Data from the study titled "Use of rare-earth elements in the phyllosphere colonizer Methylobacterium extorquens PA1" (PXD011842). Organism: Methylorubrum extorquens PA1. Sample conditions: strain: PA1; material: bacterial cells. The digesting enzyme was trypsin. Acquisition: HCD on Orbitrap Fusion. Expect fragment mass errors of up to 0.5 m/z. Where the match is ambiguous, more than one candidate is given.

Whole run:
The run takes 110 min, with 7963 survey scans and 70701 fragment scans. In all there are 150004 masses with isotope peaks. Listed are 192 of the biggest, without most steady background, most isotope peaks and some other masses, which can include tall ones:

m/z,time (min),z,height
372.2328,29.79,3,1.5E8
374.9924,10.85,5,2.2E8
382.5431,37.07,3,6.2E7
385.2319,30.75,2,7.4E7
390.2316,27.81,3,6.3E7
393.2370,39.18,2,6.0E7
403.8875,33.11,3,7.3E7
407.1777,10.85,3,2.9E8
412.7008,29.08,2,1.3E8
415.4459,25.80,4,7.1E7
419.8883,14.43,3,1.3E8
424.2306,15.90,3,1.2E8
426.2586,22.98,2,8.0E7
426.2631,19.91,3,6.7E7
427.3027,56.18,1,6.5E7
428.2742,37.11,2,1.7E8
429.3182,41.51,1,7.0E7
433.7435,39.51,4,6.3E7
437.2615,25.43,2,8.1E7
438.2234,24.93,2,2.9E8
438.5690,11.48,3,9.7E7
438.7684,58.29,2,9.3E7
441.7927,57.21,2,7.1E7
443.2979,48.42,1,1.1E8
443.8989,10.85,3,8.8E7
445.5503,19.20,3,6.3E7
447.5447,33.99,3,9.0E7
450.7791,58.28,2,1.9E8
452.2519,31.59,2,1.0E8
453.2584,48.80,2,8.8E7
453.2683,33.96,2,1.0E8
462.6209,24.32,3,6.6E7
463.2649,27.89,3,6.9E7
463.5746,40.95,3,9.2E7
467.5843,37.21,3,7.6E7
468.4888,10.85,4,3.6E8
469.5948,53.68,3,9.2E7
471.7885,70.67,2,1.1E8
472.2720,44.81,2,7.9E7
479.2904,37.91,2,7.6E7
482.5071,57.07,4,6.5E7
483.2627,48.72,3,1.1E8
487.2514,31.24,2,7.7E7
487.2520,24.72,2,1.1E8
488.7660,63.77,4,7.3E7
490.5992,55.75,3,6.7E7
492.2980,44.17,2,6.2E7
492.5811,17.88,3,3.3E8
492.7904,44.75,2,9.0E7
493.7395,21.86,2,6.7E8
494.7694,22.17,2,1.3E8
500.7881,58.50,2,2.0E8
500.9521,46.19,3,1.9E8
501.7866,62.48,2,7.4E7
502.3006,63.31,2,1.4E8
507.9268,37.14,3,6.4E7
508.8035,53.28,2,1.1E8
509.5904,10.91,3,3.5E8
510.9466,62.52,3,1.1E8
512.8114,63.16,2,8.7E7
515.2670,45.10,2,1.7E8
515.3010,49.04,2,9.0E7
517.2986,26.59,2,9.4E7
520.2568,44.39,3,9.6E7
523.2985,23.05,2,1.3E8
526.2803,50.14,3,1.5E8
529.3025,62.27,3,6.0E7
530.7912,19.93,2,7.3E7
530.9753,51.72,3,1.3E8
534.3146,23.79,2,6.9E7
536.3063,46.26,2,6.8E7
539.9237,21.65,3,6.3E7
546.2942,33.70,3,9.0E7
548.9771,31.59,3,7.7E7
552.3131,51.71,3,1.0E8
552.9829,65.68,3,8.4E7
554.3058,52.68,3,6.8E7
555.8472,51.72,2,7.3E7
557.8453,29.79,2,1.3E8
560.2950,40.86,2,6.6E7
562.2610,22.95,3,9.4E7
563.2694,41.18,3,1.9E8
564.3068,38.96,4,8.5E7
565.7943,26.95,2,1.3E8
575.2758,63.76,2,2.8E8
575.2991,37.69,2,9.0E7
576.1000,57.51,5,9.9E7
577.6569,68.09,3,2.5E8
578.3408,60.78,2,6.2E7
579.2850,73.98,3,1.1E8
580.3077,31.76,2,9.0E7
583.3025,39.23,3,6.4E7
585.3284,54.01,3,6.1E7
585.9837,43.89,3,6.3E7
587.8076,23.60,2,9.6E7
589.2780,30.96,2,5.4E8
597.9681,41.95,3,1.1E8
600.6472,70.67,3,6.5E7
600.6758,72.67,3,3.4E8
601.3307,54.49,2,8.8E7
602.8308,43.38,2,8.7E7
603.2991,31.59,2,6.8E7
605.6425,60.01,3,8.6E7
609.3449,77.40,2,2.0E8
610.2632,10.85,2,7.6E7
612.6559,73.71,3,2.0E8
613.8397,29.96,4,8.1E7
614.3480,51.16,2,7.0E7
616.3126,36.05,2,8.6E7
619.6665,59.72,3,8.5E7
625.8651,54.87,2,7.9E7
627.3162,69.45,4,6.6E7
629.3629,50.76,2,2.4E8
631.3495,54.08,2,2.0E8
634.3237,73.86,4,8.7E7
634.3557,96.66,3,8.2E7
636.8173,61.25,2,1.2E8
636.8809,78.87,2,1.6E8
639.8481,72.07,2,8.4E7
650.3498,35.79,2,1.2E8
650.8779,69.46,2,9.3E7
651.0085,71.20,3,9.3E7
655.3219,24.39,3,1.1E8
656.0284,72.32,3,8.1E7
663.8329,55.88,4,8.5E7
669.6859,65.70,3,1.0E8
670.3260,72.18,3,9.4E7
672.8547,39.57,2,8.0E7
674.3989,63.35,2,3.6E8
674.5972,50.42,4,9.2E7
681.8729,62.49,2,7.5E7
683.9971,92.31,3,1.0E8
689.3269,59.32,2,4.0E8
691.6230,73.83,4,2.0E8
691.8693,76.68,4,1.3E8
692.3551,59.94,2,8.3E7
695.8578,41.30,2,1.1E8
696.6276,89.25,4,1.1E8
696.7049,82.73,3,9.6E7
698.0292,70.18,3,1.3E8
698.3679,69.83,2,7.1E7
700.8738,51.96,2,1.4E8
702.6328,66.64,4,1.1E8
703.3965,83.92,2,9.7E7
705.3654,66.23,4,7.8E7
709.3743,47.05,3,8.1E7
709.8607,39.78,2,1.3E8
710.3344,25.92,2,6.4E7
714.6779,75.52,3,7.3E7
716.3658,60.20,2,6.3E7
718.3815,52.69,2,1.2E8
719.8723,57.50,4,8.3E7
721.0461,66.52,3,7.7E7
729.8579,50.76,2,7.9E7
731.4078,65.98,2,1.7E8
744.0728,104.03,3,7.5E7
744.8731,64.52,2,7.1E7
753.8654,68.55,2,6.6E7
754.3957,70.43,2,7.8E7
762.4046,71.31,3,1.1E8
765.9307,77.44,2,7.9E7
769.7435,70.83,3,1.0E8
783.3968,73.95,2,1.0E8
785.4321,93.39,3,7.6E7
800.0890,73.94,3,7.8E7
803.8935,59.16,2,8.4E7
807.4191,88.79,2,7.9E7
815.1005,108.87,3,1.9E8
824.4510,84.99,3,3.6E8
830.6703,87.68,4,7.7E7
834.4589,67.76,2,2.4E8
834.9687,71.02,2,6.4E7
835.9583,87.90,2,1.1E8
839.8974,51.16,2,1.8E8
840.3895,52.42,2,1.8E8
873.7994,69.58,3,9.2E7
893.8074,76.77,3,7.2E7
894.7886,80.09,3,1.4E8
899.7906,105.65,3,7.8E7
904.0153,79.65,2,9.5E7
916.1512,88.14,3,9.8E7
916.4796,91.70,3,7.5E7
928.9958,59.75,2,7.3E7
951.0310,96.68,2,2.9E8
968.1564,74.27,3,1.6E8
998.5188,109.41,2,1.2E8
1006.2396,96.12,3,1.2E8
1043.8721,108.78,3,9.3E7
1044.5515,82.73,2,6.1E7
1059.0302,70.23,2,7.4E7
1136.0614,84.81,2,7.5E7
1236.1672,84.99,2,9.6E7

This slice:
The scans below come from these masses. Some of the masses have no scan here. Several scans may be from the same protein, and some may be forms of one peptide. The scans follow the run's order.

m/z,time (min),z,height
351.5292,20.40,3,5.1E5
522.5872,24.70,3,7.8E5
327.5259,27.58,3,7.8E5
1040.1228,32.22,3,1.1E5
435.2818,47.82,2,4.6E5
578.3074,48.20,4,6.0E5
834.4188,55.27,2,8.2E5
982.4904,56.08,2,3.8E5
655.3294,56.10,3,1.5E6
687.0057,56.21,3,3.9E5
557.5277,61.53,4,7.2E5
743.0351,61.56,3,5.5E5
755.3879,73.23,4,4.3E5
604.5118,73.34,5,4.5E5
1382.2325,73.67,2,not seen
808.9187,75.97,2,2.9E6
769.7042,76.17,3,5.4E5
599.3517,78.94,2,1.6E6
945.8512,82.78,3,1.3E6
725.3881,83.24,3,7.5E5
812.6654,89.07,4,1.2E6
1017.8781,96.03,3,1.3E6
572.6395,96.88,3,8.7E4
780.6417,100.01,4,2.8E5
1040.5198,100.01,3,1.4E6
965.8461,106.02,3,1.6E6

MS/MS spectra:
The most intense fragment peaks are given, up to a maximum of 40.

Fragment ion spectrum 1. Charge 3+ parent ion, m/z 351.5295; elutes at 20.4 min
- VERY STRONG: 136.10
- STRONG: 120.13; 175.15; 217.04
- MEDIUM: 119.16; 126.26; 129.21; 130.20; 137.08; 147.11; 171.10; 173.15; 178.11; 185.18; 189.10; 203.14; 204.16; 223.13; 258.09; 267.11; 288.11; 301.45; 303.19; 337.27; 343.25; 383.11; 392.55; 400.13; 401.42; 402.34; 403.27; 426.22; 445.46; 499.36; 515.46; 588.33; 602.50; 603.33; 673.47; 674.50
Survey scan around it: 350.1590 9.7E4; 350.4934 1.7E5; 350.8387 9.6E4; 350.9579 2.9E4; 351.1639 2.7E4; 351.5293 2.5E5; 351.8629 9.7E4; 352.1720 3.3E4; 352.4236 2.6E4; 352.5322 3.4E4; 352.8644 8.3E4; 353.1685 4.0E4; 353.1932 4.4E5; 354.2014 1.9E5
Interpretation: YSEASLVKR
Reliability: near certain, 99%
Assigned peaks: immonium Y 136.10 | y1 175.15 | a2 223.13 | y4²⁺ 258.09 | y2 303.19 | y6²⁺ 337.27 | y3 402.34 | y8²⁺ 445.46 | y4 515.46 | y5 602.50 | y5 iso1 603.33 | y6 673.47 | y6 iso1 674.50

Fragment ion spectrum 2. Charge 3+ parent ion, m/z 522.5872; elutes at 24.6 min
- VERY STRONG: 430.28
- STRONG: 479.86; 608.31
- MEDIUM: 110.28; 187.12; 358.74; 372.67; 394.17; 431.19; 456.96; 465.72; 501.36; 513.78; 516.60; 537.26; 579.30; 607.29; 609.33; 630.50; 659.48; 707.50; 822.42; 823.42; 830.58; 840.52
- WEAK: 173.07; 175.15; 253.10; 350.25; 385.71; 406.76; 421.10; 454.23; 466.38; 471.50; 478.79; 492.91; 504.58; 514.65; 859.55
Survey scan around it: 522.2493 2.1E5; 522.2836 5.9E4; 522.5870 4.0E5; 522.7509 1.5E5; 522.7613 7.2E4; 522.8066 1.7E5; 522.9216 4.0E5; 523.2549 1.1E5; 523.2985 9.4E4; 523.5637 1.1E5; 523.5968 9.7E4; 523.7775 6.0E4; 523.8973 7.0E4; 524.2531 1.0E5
Interpretation: RGETYHDVAGASFR
Reliability: near certain, 99%
Assigned peaks: y1 175.15 | b6²⁺ 372.67 | b7²⁺ 430.28 | b8²⁺ 479.86 | precursor-H2O³⁺ 516.60 | y5 537.26 | b11²⁺ or a5 579.30 | b5 607.29 | y6 608.31 | y6 iso1 609.33 | y7 707.50 | y8 822.42 | y8 iso1 823.42

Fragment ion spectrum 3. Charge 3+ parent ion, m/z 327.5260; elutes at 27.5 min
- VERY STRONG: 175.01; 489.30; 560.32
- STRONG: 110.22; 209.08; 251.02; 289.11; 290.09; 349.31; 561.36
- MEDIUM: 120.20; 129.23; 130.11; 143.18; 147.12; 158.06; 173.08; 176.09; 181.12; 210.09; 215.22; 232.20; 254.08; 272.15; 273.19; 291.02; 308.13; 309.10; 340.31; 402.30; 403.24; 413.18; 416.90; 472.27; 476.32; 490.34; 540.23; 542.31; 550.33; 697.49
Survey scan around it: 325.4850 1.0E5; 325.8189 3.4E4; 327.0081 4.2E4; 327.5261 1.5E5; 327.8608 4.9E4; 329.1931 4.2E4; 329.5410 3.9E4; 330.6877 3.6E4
Interpretation: LGLHASIGGR
Reliability: near certain, 99%
Assigned peaks: immonium H 110.22 | y1-NH3 158.06 | y1 175.01 | y2 232.20 | y3 289.11 | b6²⁺ or y9³⁺ 290.09 | y7-H2O²⁺ 340.31 | y7²⁺ 349.31 | y4 402.30 | y5-NH3 472.27 | y5 489.30 | y5 iso1 490.34 | y6-H2O 542.31 | y6 560.32 | y7 697.49

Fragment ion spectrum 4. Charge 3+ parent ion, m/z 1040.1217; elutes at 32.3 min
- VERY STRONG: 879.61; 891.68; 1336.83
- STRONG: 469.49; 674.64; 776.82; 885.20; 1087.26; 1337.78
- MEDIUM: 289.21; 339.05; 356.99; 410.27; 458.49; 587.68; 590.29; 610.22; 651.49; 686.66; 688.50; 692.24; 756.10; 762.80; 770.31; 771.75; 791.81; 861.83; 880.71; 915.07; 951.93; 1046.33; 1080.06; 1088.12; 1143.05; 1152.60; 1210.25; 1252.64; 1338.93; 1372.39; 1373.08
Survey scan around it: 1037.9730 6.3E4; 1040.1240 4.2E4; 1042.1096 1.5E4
Interpretation: SESAAPASDEPGSSSSDQHAGSASASITEPGSR picked at isotope +1
Reliability: toss-up, 60%
Competing matches: anything else [toss-up, 40%]
Assigned peaks: y18²⁺ 879.61 | y28³⁺ 891.68 | y23²⁺ 1087.26 | y26²⁺ 1252.64 | y28²⁺ 1336.83 | y29²⁺ 1372.39

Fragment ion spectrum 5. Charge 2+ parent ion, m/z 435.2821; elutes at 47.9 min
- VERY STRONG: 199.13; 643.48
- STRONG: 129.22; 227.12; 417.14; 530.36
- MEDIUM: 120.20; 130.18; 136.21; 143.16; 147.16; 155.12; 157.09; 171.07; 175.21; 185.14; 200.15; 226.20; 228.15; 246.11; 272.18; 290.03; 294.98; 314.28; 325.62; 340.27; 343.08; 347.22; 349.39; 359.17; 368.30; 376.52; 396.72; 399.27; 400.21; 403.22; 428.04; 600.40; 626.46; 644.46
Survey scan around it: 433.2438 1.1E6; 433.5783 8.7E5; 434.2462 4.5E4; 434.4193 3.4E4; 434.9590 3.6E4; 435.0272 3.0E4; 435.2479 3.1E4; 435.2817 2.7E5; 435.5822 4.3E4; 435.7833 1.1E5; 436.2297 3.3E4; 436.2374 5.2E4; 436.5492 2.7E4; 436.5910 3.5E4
Interpretation: LILIGNAR
Reliability: near certain, 99%
Assigned peaks: y1-H2O 157.09 | y1 175.21 | a2 199.13 | b2 227.12 | y2 246.11 | b3 340.27 | y4-H2O 399.27 | y4 417.14 | y5 530.36 | y6-NH3 626.46 | y6 643.48 | y6 iso1 644.46

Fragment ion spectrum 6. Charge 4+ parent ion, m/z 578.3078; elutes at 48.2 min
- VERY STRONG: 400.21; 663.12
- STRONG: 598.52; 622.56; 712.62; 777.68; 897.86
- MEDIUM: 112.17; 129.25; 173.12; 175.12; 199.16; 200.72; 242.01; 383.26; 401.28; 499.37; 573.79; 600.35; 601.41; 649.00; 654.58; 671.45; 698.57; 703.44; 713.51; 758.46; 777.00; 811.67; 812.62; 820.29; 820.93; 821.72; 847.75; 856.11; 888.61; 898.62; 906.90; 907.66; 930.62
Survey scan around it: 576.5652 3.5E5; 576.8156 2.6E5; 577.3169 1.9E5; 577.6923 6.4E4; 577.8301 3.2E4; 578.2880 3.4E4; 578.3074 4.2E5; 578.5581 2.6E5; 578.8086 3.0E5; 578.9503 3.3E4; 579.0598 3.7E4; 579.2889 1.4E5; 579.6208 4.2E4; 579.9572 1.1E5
Interpretation: KGIAGADRPTIDEVESATVPGAR
Reliability: very likely, 90%
Assigned peaks: y1 175.12 | y4²⁺ 200.72 | y4-NH3 383.26 | y4 400.21 | y4 iso1 401.28 | y5 499.37 | precursor-H2O⁴⁺ 573.79 | b12²⁺ 598.52 | y6 600.35 | y6 iso1 601.41 | b13²⁺ 663.12 | y7 671.45 | b14²⁺ 712.62 | y8 758.46 | b15²⁺ 777.00 | b16-H2O²⁺ 811.67 | b16²⁺ 820.29 | b17²⁺ 856.11 | y17²⁺ or b18²⁺ 906.90

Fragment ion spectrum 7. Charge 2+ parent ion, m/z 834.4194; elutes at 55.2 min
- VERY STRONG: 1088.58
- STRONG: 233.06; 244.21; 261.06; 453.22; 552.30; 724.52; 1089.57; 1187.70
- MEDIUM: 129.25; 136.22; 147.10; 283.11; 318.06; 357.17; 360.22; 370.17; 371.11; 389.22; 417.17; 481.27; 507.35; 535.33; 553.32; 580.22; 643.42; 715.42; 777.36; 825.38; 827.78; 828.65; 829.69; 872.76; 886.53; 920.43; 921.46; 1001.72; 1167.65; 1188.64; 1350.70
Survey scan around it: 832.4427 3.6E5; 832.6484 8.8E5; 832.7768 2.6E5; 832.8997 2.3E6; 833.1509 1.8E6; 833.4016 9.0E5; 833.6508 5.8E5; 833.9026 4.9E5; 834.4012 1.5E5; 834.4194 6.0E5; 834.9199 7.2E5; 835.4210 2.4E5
Interpretation: YGPYVSDGSVNATLPK
Reliability: near certain, 99%
Assigned peaks: y1 147.10 | y2 244.21 | b3 318.06 | y3 357.17 | a4 453.22 | b4 481.27 | a5 552.30 | b5 580.22 | y6 643.42 | y14-H2O²⁺ 715.42 | y14²⁺ 724.52 | precursor-H2O²⁺ 825.38 | y9 886.53 | y10 1001.72 | y11 1088.58 | y11 iso1 1089.57 | y12 1187.70 | y12 iso1 1188.64 | y13 1350.70

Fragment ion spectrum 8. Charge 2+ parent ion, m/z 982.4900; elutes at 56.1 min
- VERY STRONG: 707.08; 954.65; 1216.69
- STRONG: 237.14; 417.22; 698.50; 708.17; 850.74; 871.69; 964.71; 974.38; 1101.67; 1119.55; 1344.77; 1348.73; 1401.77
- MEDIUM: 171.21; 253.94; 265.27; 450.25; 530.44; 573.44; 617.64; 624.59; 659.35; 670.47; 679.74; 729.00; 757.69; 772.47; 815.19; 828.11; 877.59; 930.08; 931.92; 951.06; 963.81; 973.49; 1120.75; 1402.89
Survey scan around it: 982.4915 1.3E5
Interpretation: TYANLGKDDDVLEIGANR
Reliability: near certain, 99%
Assigned peaks: a2 237.14 | b2 265.27 | y4 417.22 | b4 450.25 | y5 530.44 | y6 659.35 | y7 772.47 | y15²⁺ 815.19 | y16²⁺ 850.74 | y8 871.69 | y17²⁺ 931.92 | precursor-H2O²⁺ 973.49 | precursor-NH3²⁺ 974.38 | y10 1101.67 | y11 1216.69 | y12 1344.77 | y13 1401.77 | y13 iso1 1402.89

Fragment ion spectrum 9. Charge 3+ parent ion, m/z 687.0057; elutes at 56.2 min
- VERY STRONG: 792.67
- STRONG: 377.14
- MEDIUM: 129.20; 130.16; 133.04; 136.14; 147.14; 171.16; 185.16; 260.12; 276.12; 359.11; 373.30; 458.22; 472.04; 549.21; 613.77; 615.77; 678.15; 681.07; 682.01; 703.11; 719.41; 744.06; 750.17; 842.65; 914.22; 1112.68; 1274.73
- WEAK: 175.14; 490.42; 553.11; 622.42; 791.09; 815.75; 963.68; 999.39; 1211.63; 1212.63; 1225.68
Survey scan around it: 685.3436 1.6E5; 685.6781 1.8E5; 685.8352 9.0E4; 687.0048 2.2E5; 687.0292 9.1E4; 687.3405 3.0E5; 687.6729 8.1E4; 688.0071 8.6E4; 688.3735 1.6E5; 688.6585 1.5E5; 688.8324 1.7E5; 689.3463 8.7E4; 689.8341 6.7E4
Interpretation: C[+57.0215]DTVPDPSIEDSRDVIIK
Reliability: near certain, 99%
Assigned peaks: y1-H2O 129.20 | a1 133.04 | y1 147.14 | y2 260.12 | b2 276.12 | b3-H2O or y9³⁺ 359.11 | y3 373.30 | b3 377.14 | precursor-H2O³⁺ 681.07 | y13²⁺ 744.06 | y14²⁺ 792.67 | y11 1274.73

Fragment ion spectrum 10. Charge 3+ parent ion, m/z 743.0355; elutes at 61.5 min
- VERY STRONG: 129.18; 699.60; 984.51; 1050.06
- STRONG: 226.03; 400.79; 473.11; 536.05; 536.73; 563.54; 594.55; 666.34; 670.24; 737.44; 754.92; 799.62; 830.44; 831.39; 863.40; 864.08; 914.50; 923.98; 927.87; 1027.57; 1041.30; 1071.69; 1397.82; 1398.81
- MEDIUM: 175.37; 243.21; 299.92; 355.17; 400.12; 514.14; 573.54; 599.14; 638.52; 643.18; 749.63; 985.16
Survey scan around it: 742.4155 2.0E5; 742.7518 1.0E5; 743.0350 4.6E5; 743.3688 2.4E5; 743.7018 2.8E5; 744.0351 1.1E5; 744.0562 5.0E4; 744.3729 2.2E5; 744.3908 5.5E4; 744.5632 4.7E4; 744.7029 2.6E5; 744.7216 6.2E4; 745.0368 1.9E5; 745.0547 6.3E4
Interpretation: KMLEAQEPLC[+57.0215]LDFRDAYK
Reliability: near certain, 99%
Assigned peaks: y1-H2O 129.18 | b2-NH3 243.21 | b5 573.54 | y9²⁺ 594.55 | y11²⁺ 699.60 | precursor-H2O³⁺ 737.44 | y12-H2O²⁺ 754.92 | y6 799.62 | b7 830.44 | b7 iso1 831.39 | y14²⁺ 863.40 | y7 914.50 | b15²⁺ 923.98 | y15²⁺ 927.87 | y16²⁺ 984.51 | y8 1027.57 | b17²⁺ 1041.30 | y17²⁺ 1050.06 | y11 1397.82

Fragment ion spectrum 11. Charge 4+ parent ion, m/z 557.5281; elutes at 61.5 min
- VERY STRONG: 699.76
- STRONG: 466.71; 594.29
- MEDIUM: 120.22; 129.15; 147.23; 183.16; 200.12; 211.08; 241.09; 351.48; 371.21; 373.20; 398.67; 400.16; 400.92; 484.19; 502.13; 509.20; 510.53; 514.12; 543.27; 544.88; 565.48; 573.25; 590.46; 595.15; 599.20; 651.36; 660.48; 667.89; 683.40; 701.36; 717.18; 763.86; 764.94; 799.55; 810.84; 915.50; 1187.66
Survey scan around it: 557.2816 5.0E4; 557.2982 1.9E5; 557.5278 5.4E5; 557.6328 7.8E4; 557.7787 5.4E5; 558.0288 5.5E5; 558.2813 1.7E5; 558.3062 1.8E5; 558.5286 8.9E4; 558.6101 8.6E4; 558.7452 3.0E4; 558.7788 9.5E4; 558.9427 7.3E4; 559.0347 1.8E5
The same neutral mass as scan 10, in a different charge state and at about the same time. Shared peaks include scan 10's b5, y6, y9²⁺ and y11²⁺.
Interpretation: KMLEAQEPLC[+57.0215]LDFRDAYK
Reliability: near certain, 99%
Assigned peaks: immonium F 120.22 | y1-H2O 129.15 | y1 147.23 | b6²⁺ 351.48 | b3 373.20 | y6²⁺ 400.16 | y11³⁺ 466.71 | b4-H2O 484.19 | b4 502.13 | b5 573.25 | y9²⁺ 594.29 | b6-H2O 683.40 | y11²⁺ 699.76 | b6 701.36 | y12²⁺ 763.86 | y6 799.55 | y9 1187.66

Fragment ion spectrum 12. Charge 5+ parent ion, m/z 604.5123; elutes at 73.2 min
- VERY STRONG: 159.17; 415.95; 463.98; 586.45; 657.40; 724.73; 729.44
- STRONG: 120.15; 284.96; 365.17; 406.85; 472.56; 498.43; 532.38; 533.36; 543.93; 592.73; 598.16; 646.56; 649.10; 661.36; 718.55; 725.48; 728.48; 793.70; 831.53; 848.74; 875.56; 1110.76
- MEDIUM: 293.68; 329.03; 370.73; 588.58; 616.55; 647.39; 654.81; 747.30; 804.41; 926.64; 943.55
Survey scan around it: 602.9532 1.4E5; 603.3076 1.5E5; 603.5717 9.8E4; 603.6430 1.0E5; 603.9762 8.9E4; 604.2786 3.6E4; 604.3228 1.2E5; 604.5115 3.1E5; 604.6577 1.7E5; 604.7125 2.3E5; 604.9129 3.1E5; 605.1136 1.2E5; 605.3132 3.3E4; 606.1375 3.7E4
Interpretation: ARDTSDTTPLTTRDELIAWFAAGEKPR
Reliability: very likely, 90%
Assigned peaks: immonium F 120.15 | immonium W 159.17 | y5²⁺ 293.68 | y5 586.45 | b6 646.56 | y17³⁺ 654.81 | y6 657.40 | y19³⁺ 724.73 | y7 728.48 | b7-H2O 729.44 | b7 747.30 | y8 875.56

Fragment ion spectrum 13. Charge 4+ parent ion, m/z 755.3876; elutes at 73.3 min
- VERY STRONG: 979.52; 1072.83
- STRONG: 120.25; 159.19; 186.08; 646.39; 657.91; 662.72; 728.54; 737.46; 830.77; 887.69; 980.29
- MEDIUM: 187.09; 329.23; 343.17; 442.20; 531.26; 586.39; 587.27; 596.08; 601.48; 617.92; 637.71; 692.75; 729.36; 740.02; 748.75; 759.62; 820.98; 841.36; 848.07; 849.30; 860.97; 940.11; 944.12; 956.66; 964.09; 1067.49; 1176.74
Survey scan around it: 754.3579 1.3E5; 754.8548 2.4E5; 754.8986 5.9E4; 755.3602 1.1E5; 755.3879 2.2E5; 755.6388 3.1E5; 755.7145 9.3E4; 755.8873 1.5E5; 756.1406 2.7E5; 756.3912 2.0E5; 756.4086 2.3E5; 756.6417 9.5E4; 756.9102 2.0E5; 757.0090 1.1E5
Same neutral mass as scan 12, in a different charge state and at about the same time. Shared peaks include scan 12's b6, y5 and y7.
Interpretation: ARDTSDTTPLTTRDELIAWFAAGEKPR
Reliability: near certain, 99%
Assigned peaks: immonium F 120.25 | immonium W 159.19 | y6²⁺ 329.23 | b3 343.17 | b5 531.26 | y5 586.39 | y15³⁺ 587.27 | b6 646.39 | y7 728.54 | b15²⁺ or b23³⁺ 830.77 | b16²⁺ 887.69 | b17²⁺ 944.12 | b18²⁺ 979.52 | b19²⁺ 1072.83

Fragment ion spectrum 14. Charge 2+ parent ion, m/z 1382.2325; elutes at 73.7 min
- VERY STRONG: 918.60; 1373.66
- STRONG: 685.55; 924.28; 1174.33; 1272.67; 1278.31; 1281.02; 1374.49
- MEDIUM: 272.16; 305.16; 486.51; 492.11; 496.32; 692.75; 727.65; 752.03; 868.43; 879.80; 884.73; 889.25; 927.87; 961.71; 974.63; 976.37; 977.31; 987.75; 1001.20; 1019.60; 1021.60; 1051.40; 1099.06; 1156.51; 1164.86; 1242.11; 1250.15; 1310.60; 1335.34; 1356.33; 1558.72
Interpretation: unknown

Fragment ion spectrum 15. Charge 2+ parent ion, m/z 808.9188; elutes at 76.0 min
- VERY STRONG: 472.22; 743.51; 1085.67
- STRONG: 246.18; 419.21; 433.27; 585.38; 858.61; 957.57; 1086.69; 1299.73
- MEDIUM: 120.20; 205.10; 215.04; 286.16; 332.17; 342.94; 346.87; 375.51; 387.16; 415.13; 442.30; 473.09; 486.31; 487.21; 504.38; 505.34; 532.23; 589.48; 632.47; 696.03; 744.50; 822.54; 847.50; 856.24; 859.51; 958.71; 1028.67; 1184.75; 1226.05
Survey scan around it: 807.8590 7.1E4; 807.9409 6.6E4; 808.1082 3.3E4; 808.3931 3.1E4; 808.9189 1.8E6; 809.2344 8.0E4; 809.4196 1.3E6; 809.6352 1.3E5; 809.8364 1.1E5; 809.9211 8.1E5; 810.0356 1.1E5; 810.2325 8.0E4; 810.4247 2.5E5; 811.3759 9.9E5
Interpretation: FGIDVGAVDGTLPEAR
Reliability: near certain, 99%
Assigned peaks: b2 205.10 | y2 246.18 | b4-H2O 415.13 | b4 433.27 | y4 472.22 | y4 iso1 473.09 | a5 504.38 | b5 532.23 | y5 585.38 | b6 589.48 | a7 632.47 | y7 743.51 | y7 iso1 744.50 | y8 858.61 | y8 iso1 859.51 | y9 957.57 | y9 iso1 958.71 | y10 1028.67 | y11 1085.67 | y11 iso1 1086.69 | y12 1184.75 | y13 1299.73

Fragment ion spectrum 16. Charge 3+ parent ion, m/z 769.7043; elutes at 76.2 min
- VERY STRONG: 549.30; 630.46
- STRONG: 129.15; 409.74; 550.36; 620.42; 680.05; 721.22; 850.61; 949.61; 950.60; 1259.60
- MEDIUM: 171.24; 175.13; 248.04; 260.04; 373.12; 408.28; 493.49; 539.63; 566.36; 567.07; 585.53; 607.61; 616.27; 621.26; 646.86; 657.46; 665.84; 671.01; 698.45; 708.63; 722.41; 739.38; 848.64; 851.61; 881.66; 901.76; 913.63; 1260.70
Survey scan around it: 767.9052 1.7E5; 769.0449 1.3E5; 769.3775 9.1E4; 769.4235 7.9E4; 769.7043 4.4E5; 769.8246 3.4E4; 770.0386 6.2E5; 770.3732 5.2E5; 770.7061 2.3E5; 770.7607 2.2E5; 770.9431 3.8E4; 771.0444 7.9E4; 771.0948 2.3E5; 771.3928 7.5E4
Interpretation: SGDVLGHEFMGEVVETAPGFTK
Reliability: very likely, 90%
Assigned peaks: y1-H2O 129.15 | y2 248.04 | b3 260.04 | y5 549.30 | y5 iso1 550.36 | y6 620.42 | b12²⁺ 630.46 | b13-H2O²⁺ 671.01 | b13²⁺ 680.05 | y7 721.22 | y7 iso1 722.41 | y8 850.61 | y8 iso1 851.61 | y9 949.61 | b12 1259.60 | b12 iso1 1260.70

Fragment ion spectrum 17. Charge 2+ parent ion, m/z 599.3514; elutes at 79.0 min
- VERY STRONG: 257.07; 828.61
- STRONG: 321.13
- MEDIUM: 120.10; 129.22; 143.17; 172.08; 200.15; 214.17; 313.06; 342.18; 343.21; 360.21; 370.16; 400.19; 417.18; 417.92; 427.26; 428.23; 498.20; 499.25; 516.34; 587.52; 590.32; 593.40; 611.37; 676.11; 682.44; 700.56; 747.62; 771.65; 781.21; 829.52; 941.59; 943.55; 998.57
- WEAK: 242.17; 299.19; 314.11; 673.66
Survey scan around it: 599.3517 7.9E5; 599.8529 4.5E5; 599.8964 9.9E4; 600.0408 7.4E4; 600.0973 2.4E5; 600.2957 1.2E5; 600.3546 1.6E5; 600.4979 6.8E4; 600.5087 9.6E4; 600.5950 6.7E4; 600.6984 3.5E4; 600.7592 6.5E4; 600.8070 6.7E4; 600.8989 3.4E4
Interpretation: [+43.0058]-GVGIGALAVGNVK
Reliability: very likely, 90%
Assigned peaks: y1-H2O 129.22 | a2 172.08 | b2 200.15 | b3 257.07 | a4 or y3-H2O 342.18 | y3 360.21 | b4 370.16 | y4-NH3 400.19 | y4 417.18 | b5 427.26 | b5 iso1 428.23 | b6 498.20 | y5 516.34 | y6 587.52 | precursor-H2O²⁺ 590.32 | b7-H2O 593.40 | b7 611.37 | b8 682.44 | y7 700.56 | y8 771.65 | y9 828.61 | y9 iso1 829.52 | y10 941.59 | y11 998.57

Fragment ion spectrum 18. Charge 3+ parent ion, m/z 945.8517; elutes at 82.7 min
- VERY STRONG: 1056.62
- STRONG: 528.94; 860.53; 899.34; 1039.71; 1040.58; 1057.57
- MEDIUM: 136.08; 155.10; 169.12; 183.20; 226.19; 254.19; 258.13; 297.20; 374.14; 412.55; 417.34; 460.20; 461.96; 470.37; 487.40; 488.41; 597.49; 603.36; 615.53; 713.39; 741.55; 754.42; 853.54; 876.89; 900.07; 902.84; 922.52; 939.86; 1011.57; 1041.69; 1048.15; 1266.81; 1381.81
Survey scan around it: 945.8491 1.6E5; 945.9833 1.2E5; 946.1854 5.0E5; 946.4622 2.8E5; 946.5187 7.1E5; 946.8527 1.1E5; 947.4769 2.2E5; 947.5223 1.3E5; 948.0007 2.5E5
Interpretation: AVRPC[+57.0215]GIVSVPGVYGGPIPVNMGAIVQK
Reliability: very likely, 90%
Assigned peaks: immonium Y 136.08 | y2-NH3 258.13 | y4-NH3 470.37 | y4 487.40 | y10²⁺ 528.94 | b12²⁺ or y6-H2O 597.49 | y6 615.53 | b7 754.42 | b8 853.54 | y8 860.53 | y18²⁺ 899.34 | b9-H2O or y27³⁺ 922.52 | b10 1039.71 | b10 iso1 1040.58 | y10 1056.62 | y10 iso1 1057.57 | y12 1266.81

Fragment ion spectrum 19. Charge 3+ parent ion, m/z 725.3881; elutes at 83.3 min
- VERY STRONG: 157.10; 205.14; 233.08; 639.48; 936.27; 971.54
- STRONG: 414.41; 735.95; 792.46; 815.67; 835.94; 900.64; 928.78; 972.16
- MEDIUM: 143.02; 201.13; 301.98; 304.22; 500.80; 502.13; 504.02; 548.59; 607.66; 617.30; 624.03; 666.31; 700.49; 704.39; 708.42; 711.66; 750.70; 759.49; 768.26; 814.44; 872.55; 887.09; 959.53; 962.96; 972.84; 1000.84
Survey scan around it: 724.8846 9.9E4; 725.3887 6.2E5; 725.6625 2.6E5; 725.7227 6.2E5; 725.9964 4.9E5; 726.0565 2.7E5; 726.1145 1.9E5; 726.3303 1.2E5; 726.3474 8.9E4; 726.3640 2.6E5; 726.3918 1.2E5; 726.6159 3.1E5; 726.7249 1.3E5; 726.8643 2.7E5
Interpretation: TMAAESLTLEQAIDLVNAKR
Reliability: near certain, 99%
Assigned peaks: y1-H2O 157.10 | a2 205.14 | b2 233.08 | b3 304.22 | b12²⁺ 624.03 | y6 700.49 | b7 704.39 | y13²⁺ 735.95 | y14²⁺ 792.46 | y7 815.67 | y15²⁺ 835.94 | y16²⁺ or b9-H2O 900.64 | y8 928.78 | y17²⁺ 936.27 | y18²⁺ 971.54 | b19²⁺ 1000.84

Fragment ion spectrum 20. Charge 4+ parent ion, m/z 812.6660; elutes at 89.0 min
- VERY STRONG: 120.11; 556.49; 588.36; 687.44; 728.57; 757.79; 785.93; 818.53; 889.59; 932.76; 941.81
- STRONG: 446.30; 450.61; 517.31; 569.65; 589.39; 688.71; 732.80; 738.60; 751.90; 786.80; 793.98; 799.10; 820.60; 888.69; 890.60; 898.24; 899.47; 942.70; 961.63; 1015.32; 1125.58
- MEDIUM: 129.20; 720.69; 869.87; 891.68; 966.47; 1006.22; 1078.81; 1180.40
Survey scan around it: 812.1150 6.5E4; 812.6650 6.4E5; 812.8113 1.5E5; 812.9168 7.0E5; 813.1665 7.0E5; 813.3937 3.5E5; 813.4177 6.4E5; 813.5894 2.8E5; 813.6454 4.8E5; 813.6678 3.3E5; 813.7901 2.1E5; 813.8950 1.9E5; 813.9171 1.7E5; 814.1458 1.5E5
Interpretation: KAFVPPFVNHVFADPAGSFTTGAAMVAEVNR
Reliability: near certain, 99%
Assigned peaks: immonium F 120.11 | b4 446.30 | y4 517.31 | b15³⁺ 556.49 | b10²⁺ 569.65 | y5 588.36 | y5 iso1 589.39 | y6 687.44 | y7 818.53 | b16²⁺ 869.87 | y8 889.59 | b17²⁺ 898.24 | y19²⁺ or b18-H2O²⁺ 932.76 | b18²⁺ 941.81 | b19-H2O²⁺ 1006.22 | b19²⁺ 1015.32 | b23²⁺ 1180.40

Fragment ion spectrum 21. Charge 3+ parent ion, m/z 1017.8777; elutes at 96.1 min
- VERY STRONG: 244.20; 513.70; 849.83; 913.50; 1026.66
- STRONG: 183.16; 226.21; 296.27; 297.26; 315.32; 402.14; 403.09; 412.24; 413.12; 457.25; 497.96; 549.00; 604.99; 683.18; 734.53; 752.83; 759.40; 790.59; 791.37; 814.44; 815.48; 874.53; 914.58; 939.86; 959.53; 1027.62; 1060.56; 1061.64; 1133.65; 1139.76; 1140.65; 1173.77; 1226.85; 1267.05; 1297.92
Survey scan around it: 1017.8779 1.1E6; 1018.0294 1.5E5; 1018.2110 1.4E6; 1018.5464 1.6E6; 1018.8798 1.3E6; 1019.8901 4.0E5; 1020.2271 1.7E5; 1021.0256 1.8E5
Interpretation: RAAITDADVILSAGPAGVSILTAEDLESAPK
Reliability: near certain, 99%
Assigned peaks: y2-H2O 226.21 | y2 244.20 | y3-H2O 297.26 | y3 315.32 | y4 402.14 | b4 412.24 | b9²⁺ 457.25 | y7 759.40 | b17²⁺ 790.59 | b8 814.44 | y17²⁺ 849.83 | b19-H2O²⁺ 874.53 | b9 or y19²⁺ 913.50 | y9 959.53 | b10 1026.66 | b10 iso1 1027.62 | y10 1060.56 | b11 1139.76 | b11 iso1 1140.65 | y11 1173.77 | b12 1226.85

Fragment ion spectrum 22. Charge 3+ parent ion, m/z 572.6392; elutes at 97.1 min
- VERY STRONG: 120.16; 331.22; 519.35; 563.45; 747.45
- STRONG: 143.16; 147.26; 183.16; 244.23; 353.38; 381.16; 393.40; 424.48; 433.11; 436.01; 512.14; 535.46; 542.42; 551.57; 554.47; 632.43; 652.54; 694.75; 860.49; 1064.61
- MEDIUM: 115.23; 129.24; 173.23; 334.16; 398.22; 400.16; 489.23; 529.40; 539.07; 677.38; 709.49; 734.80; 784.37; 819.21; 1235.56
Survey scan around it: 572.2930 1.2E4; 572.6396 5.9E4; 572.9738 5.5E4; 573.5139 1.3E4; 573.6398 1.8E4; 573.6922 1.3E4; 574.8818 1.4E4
Interpretation: AAEPLGIGFLDLGMSPK
Reliability: near certain, 99%
Assigned peaks: a2 115.23 | immonium F 120.16 | y1-H2O 129.24 | b2 143.16 | y1 147.26 | y2 244.23 | y3 331.22 | y5 519.35 | y6 632.43 | b7 652.54 | b8 709.49 | y7 747.45 | y8 860.49 | y10 1064.61

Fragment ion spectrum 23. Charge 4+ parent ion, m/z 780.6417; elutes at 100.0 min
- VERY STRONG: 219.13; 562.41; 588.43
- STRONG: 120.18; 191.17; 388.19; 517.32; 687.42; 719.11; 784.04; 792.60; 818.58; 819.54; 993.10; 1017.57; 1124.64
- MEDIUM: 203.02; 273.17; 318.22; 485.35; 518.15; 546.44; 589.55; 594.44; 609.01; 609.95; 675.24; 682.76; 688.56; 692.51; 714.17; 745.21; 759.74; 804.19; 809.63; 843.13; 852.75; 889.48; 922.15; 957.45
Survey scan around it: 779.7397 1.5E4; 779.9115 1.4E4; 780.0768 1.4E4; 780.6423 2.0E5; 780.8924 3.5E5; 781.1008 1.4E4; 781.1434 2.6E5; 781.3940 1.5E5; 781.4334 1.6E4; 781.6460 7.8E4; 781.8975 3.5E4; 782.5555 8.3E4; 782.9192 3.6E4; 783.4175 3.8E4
Against scan 20, this peptide measures about 128.10 Da lighter. The peaks in common include that scan's y4, y5, y6, y7 and y8. Shifted by that mass: that scan's b4 to 318.22 (b3 here).
Interpretation: AFVPPFVNHVFADPAGSFTTGAAMVAEVNR
Reliability: very likely, 90%
Assigned peaks: immonium F 120.18 | a2 191.17 | b2 219.13 | b3 318.22 | y3 388.19 | y4 517.32 | y5 588.43 | y5 iso1 589.55 | y6 687.42 | y6 iso1 688.56 | y7 818.58 | y7 iso1 819.54 | y8 889.48 | y10 1017.57 | y22²⁺ 1124.64

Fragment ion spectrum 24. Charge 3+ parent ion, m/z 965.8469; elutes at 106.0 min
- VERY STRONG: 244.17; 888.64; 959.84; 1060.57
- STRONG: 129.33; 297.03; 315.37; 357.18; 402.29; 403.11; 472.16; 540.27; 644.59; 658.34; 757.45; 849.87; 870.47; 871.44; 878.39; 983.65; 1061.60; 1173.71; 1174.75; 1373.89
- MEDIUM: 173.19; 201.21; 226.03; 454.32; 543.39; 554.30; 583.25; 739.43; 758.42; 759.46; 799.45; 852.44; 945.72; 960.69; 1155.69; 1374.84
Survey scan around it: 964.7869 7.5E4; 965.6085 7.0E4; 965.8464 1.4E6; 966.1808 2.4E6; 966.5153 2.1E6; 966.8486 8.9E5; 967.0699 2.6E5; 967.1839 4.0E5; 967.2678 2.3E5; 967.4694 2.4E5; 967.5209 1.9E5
Against scan 21, the neutral mass is about 156.09 Da lighter. Shared peaks include that scan's y2, y3, y4, y7, y10, y11 and y17²⁺. Moved by the same mass: scan 21's b8 to 658.34 (b7 here), b10 to 870.47 (b9 here), b11 to 983.65 (b10 here).
Interpretation: AAITDADVILSAGPAGVSILTAEDLESAPK
Reliability: near certain, 99%
Assigned peaks: y2 244.17 | y3 315.37 | b4 357.18 | y4 402.29 | b5-H2O 454.32 | b5 472.16 | b6 543.39 | y6 644.59 | b7 658.34 | b8-H2O 739.43 | b8 757.45 | b8 iso1 758.42 | y7 759.46 | y17²⁺ 849.87 | b9-H2O 852.44 | b9 870.47 | y18²⁺ 878.39 | y8 888.64 | b10 983.65 | y10 1060.57 | y10 iso1 1061.60 | y11-H2O 1155.69 | y11 1173.71 | y11 iso1 1174.75 | y13 1373.89 | y13 iso1 1374.84

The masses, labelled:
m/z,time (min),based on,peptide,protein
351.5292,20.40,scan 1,YSEASLVKR,TopA
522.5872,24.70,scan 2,RGETYHDVAGASFR,Glutamate--cysteine ligase (A0A1S1P2V8)
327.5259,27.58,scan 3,LGLHASIGGR,Glutamate--cysteine ligase (A0A1S1P2V8)
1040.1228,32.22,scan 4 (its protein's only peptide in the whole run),SESAAPASDEPGSSSSDQHAGSASASITEPGSR picked at isotope +1 (uncertain),"Uncharacterized protein (A0AAX3WLE8), if the peptide is right (rests on one peptide)"
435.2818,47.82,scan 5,LILIGNAR,motA
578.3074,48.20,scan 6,KGIAGADRPTIDEVESATVPGAR,motA
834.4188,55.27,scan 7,YGPYVSDGSVNATLPK,TopA
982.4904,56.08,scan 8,TYANLGKDDDVLEIGANR,TopA
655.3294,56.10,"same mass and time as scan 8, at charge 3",TYANLGKDDDVLEIGANR,TopA
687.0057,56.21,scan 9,C[+57.0215]DTVPDPSIEDSRDVIIK,Glutathione-dependent formaldehyde dehydrogenase (A0A1S1P1W9)
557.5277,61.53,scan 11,KMLEAQEPLC[+57.0215]LDFRDAYK,mtdB
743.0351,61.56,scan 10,KMLEAQEPLC[+57.0215]LDFRDAYK,mtdB
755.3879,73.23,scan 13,ARDTSDTTPLTTRDELIAWFAAGEKPR,Glutamate--cysteine ligase (A0A1S1P2V8)
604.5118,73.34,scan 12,ARDTSDTTPLTTRDELIAWFAAGEKPR,Glutamate--cysteine ligase (A0A1S1P2V8)
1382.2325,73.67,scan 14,unlabelled,-
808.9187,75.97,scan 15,FGIDVGAVDGTLPEAR,mtdB
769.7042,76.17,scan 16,SGDVLGHEFMGEVVETAPGFTK,Glutathione-dependent formaldehyde dehydrogenase (A0A1S1P1W9)
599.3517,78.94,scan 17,[+43.0058]-GVGIGALAVGNVK,mtdB
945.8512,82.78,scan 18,AVRPC[+57.0215]GIVSVPGVYGGPIPVNMGAIVQK,Glutathione-dependent formaldehyde dehydrogenase (A0A1S1P1W9)
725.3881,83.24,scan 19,TMAAESLTLEQAIDLVNAKR,TopA
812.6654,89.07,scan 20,KAFVPPFVNHVFADPAGSFTTGAAMVAEVNR,mtdB
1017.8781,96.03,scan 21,RAAITDADVILSAGPAGVSILTAEDLESAPK,mtdB
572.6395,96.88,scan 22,AAEPLGIGFLDLGMSPK,Glutamate--cysteine ligase (A0A1S1P2V8)
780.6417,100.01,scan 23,AFVPPFVNHVFADPAGSFTTGAAMVAEVNR,mtdB
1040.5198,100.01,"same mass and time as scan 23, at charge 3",AFVPPFVNHVFADPAGSFTTGAAMVAEVNR,mtdB
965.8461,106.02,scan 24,AAITDADVILSAGPAGVSILTAEDLESAPK,mtdB

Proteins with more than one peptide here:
- Scans 1, 7, 8 and 19: 4 peptides of DNA topoisomerase 1 (TopA, A0A2N9ANU1, Methylorubrum extorquens). These scans cover residues 470-478, 751-768 and 809-844 of its 910 residues.
- Scans 2, 3, 12, 13 and 22: 4 peptides of Glutamate--cysteine ligase (BK022_18125, A0A1S1P2V8, Methylorubrum extorquens). These scans cover residues 2-28, 127-143, 270-283 and 375-384 of its 456 residues.
- Scans 5 and 6: 2 peptides of Chemotaxis protein MotA (Motility protein A) (motA, A0A1S1P3J9, Methylorubrum extorquens). These scans cover residues 132-139 and 263-285 of its 291 residues.
- Scans 9, 16 and 18: 3 peptides of Glutathione-dependent formaldehyde dehydrogenase (BK022_08700, A0A1S1P1W9, Methylorubrum extorquens). These scans cover residues 14-31, 54-75 and 298-325 of its 390 residues.
- Scans 10, 11, 15, 17, 20, 21, 23 and 24: 7 peptides of NAD(P)-dependent methylene tetrahydromethanopterin dehydrogenase (mtdB, A0A2N9ATT2, Methylorubrum extorquens). These scans cover residues 82-112, 173-219, 251-263 and 273-290 of its 297 residues.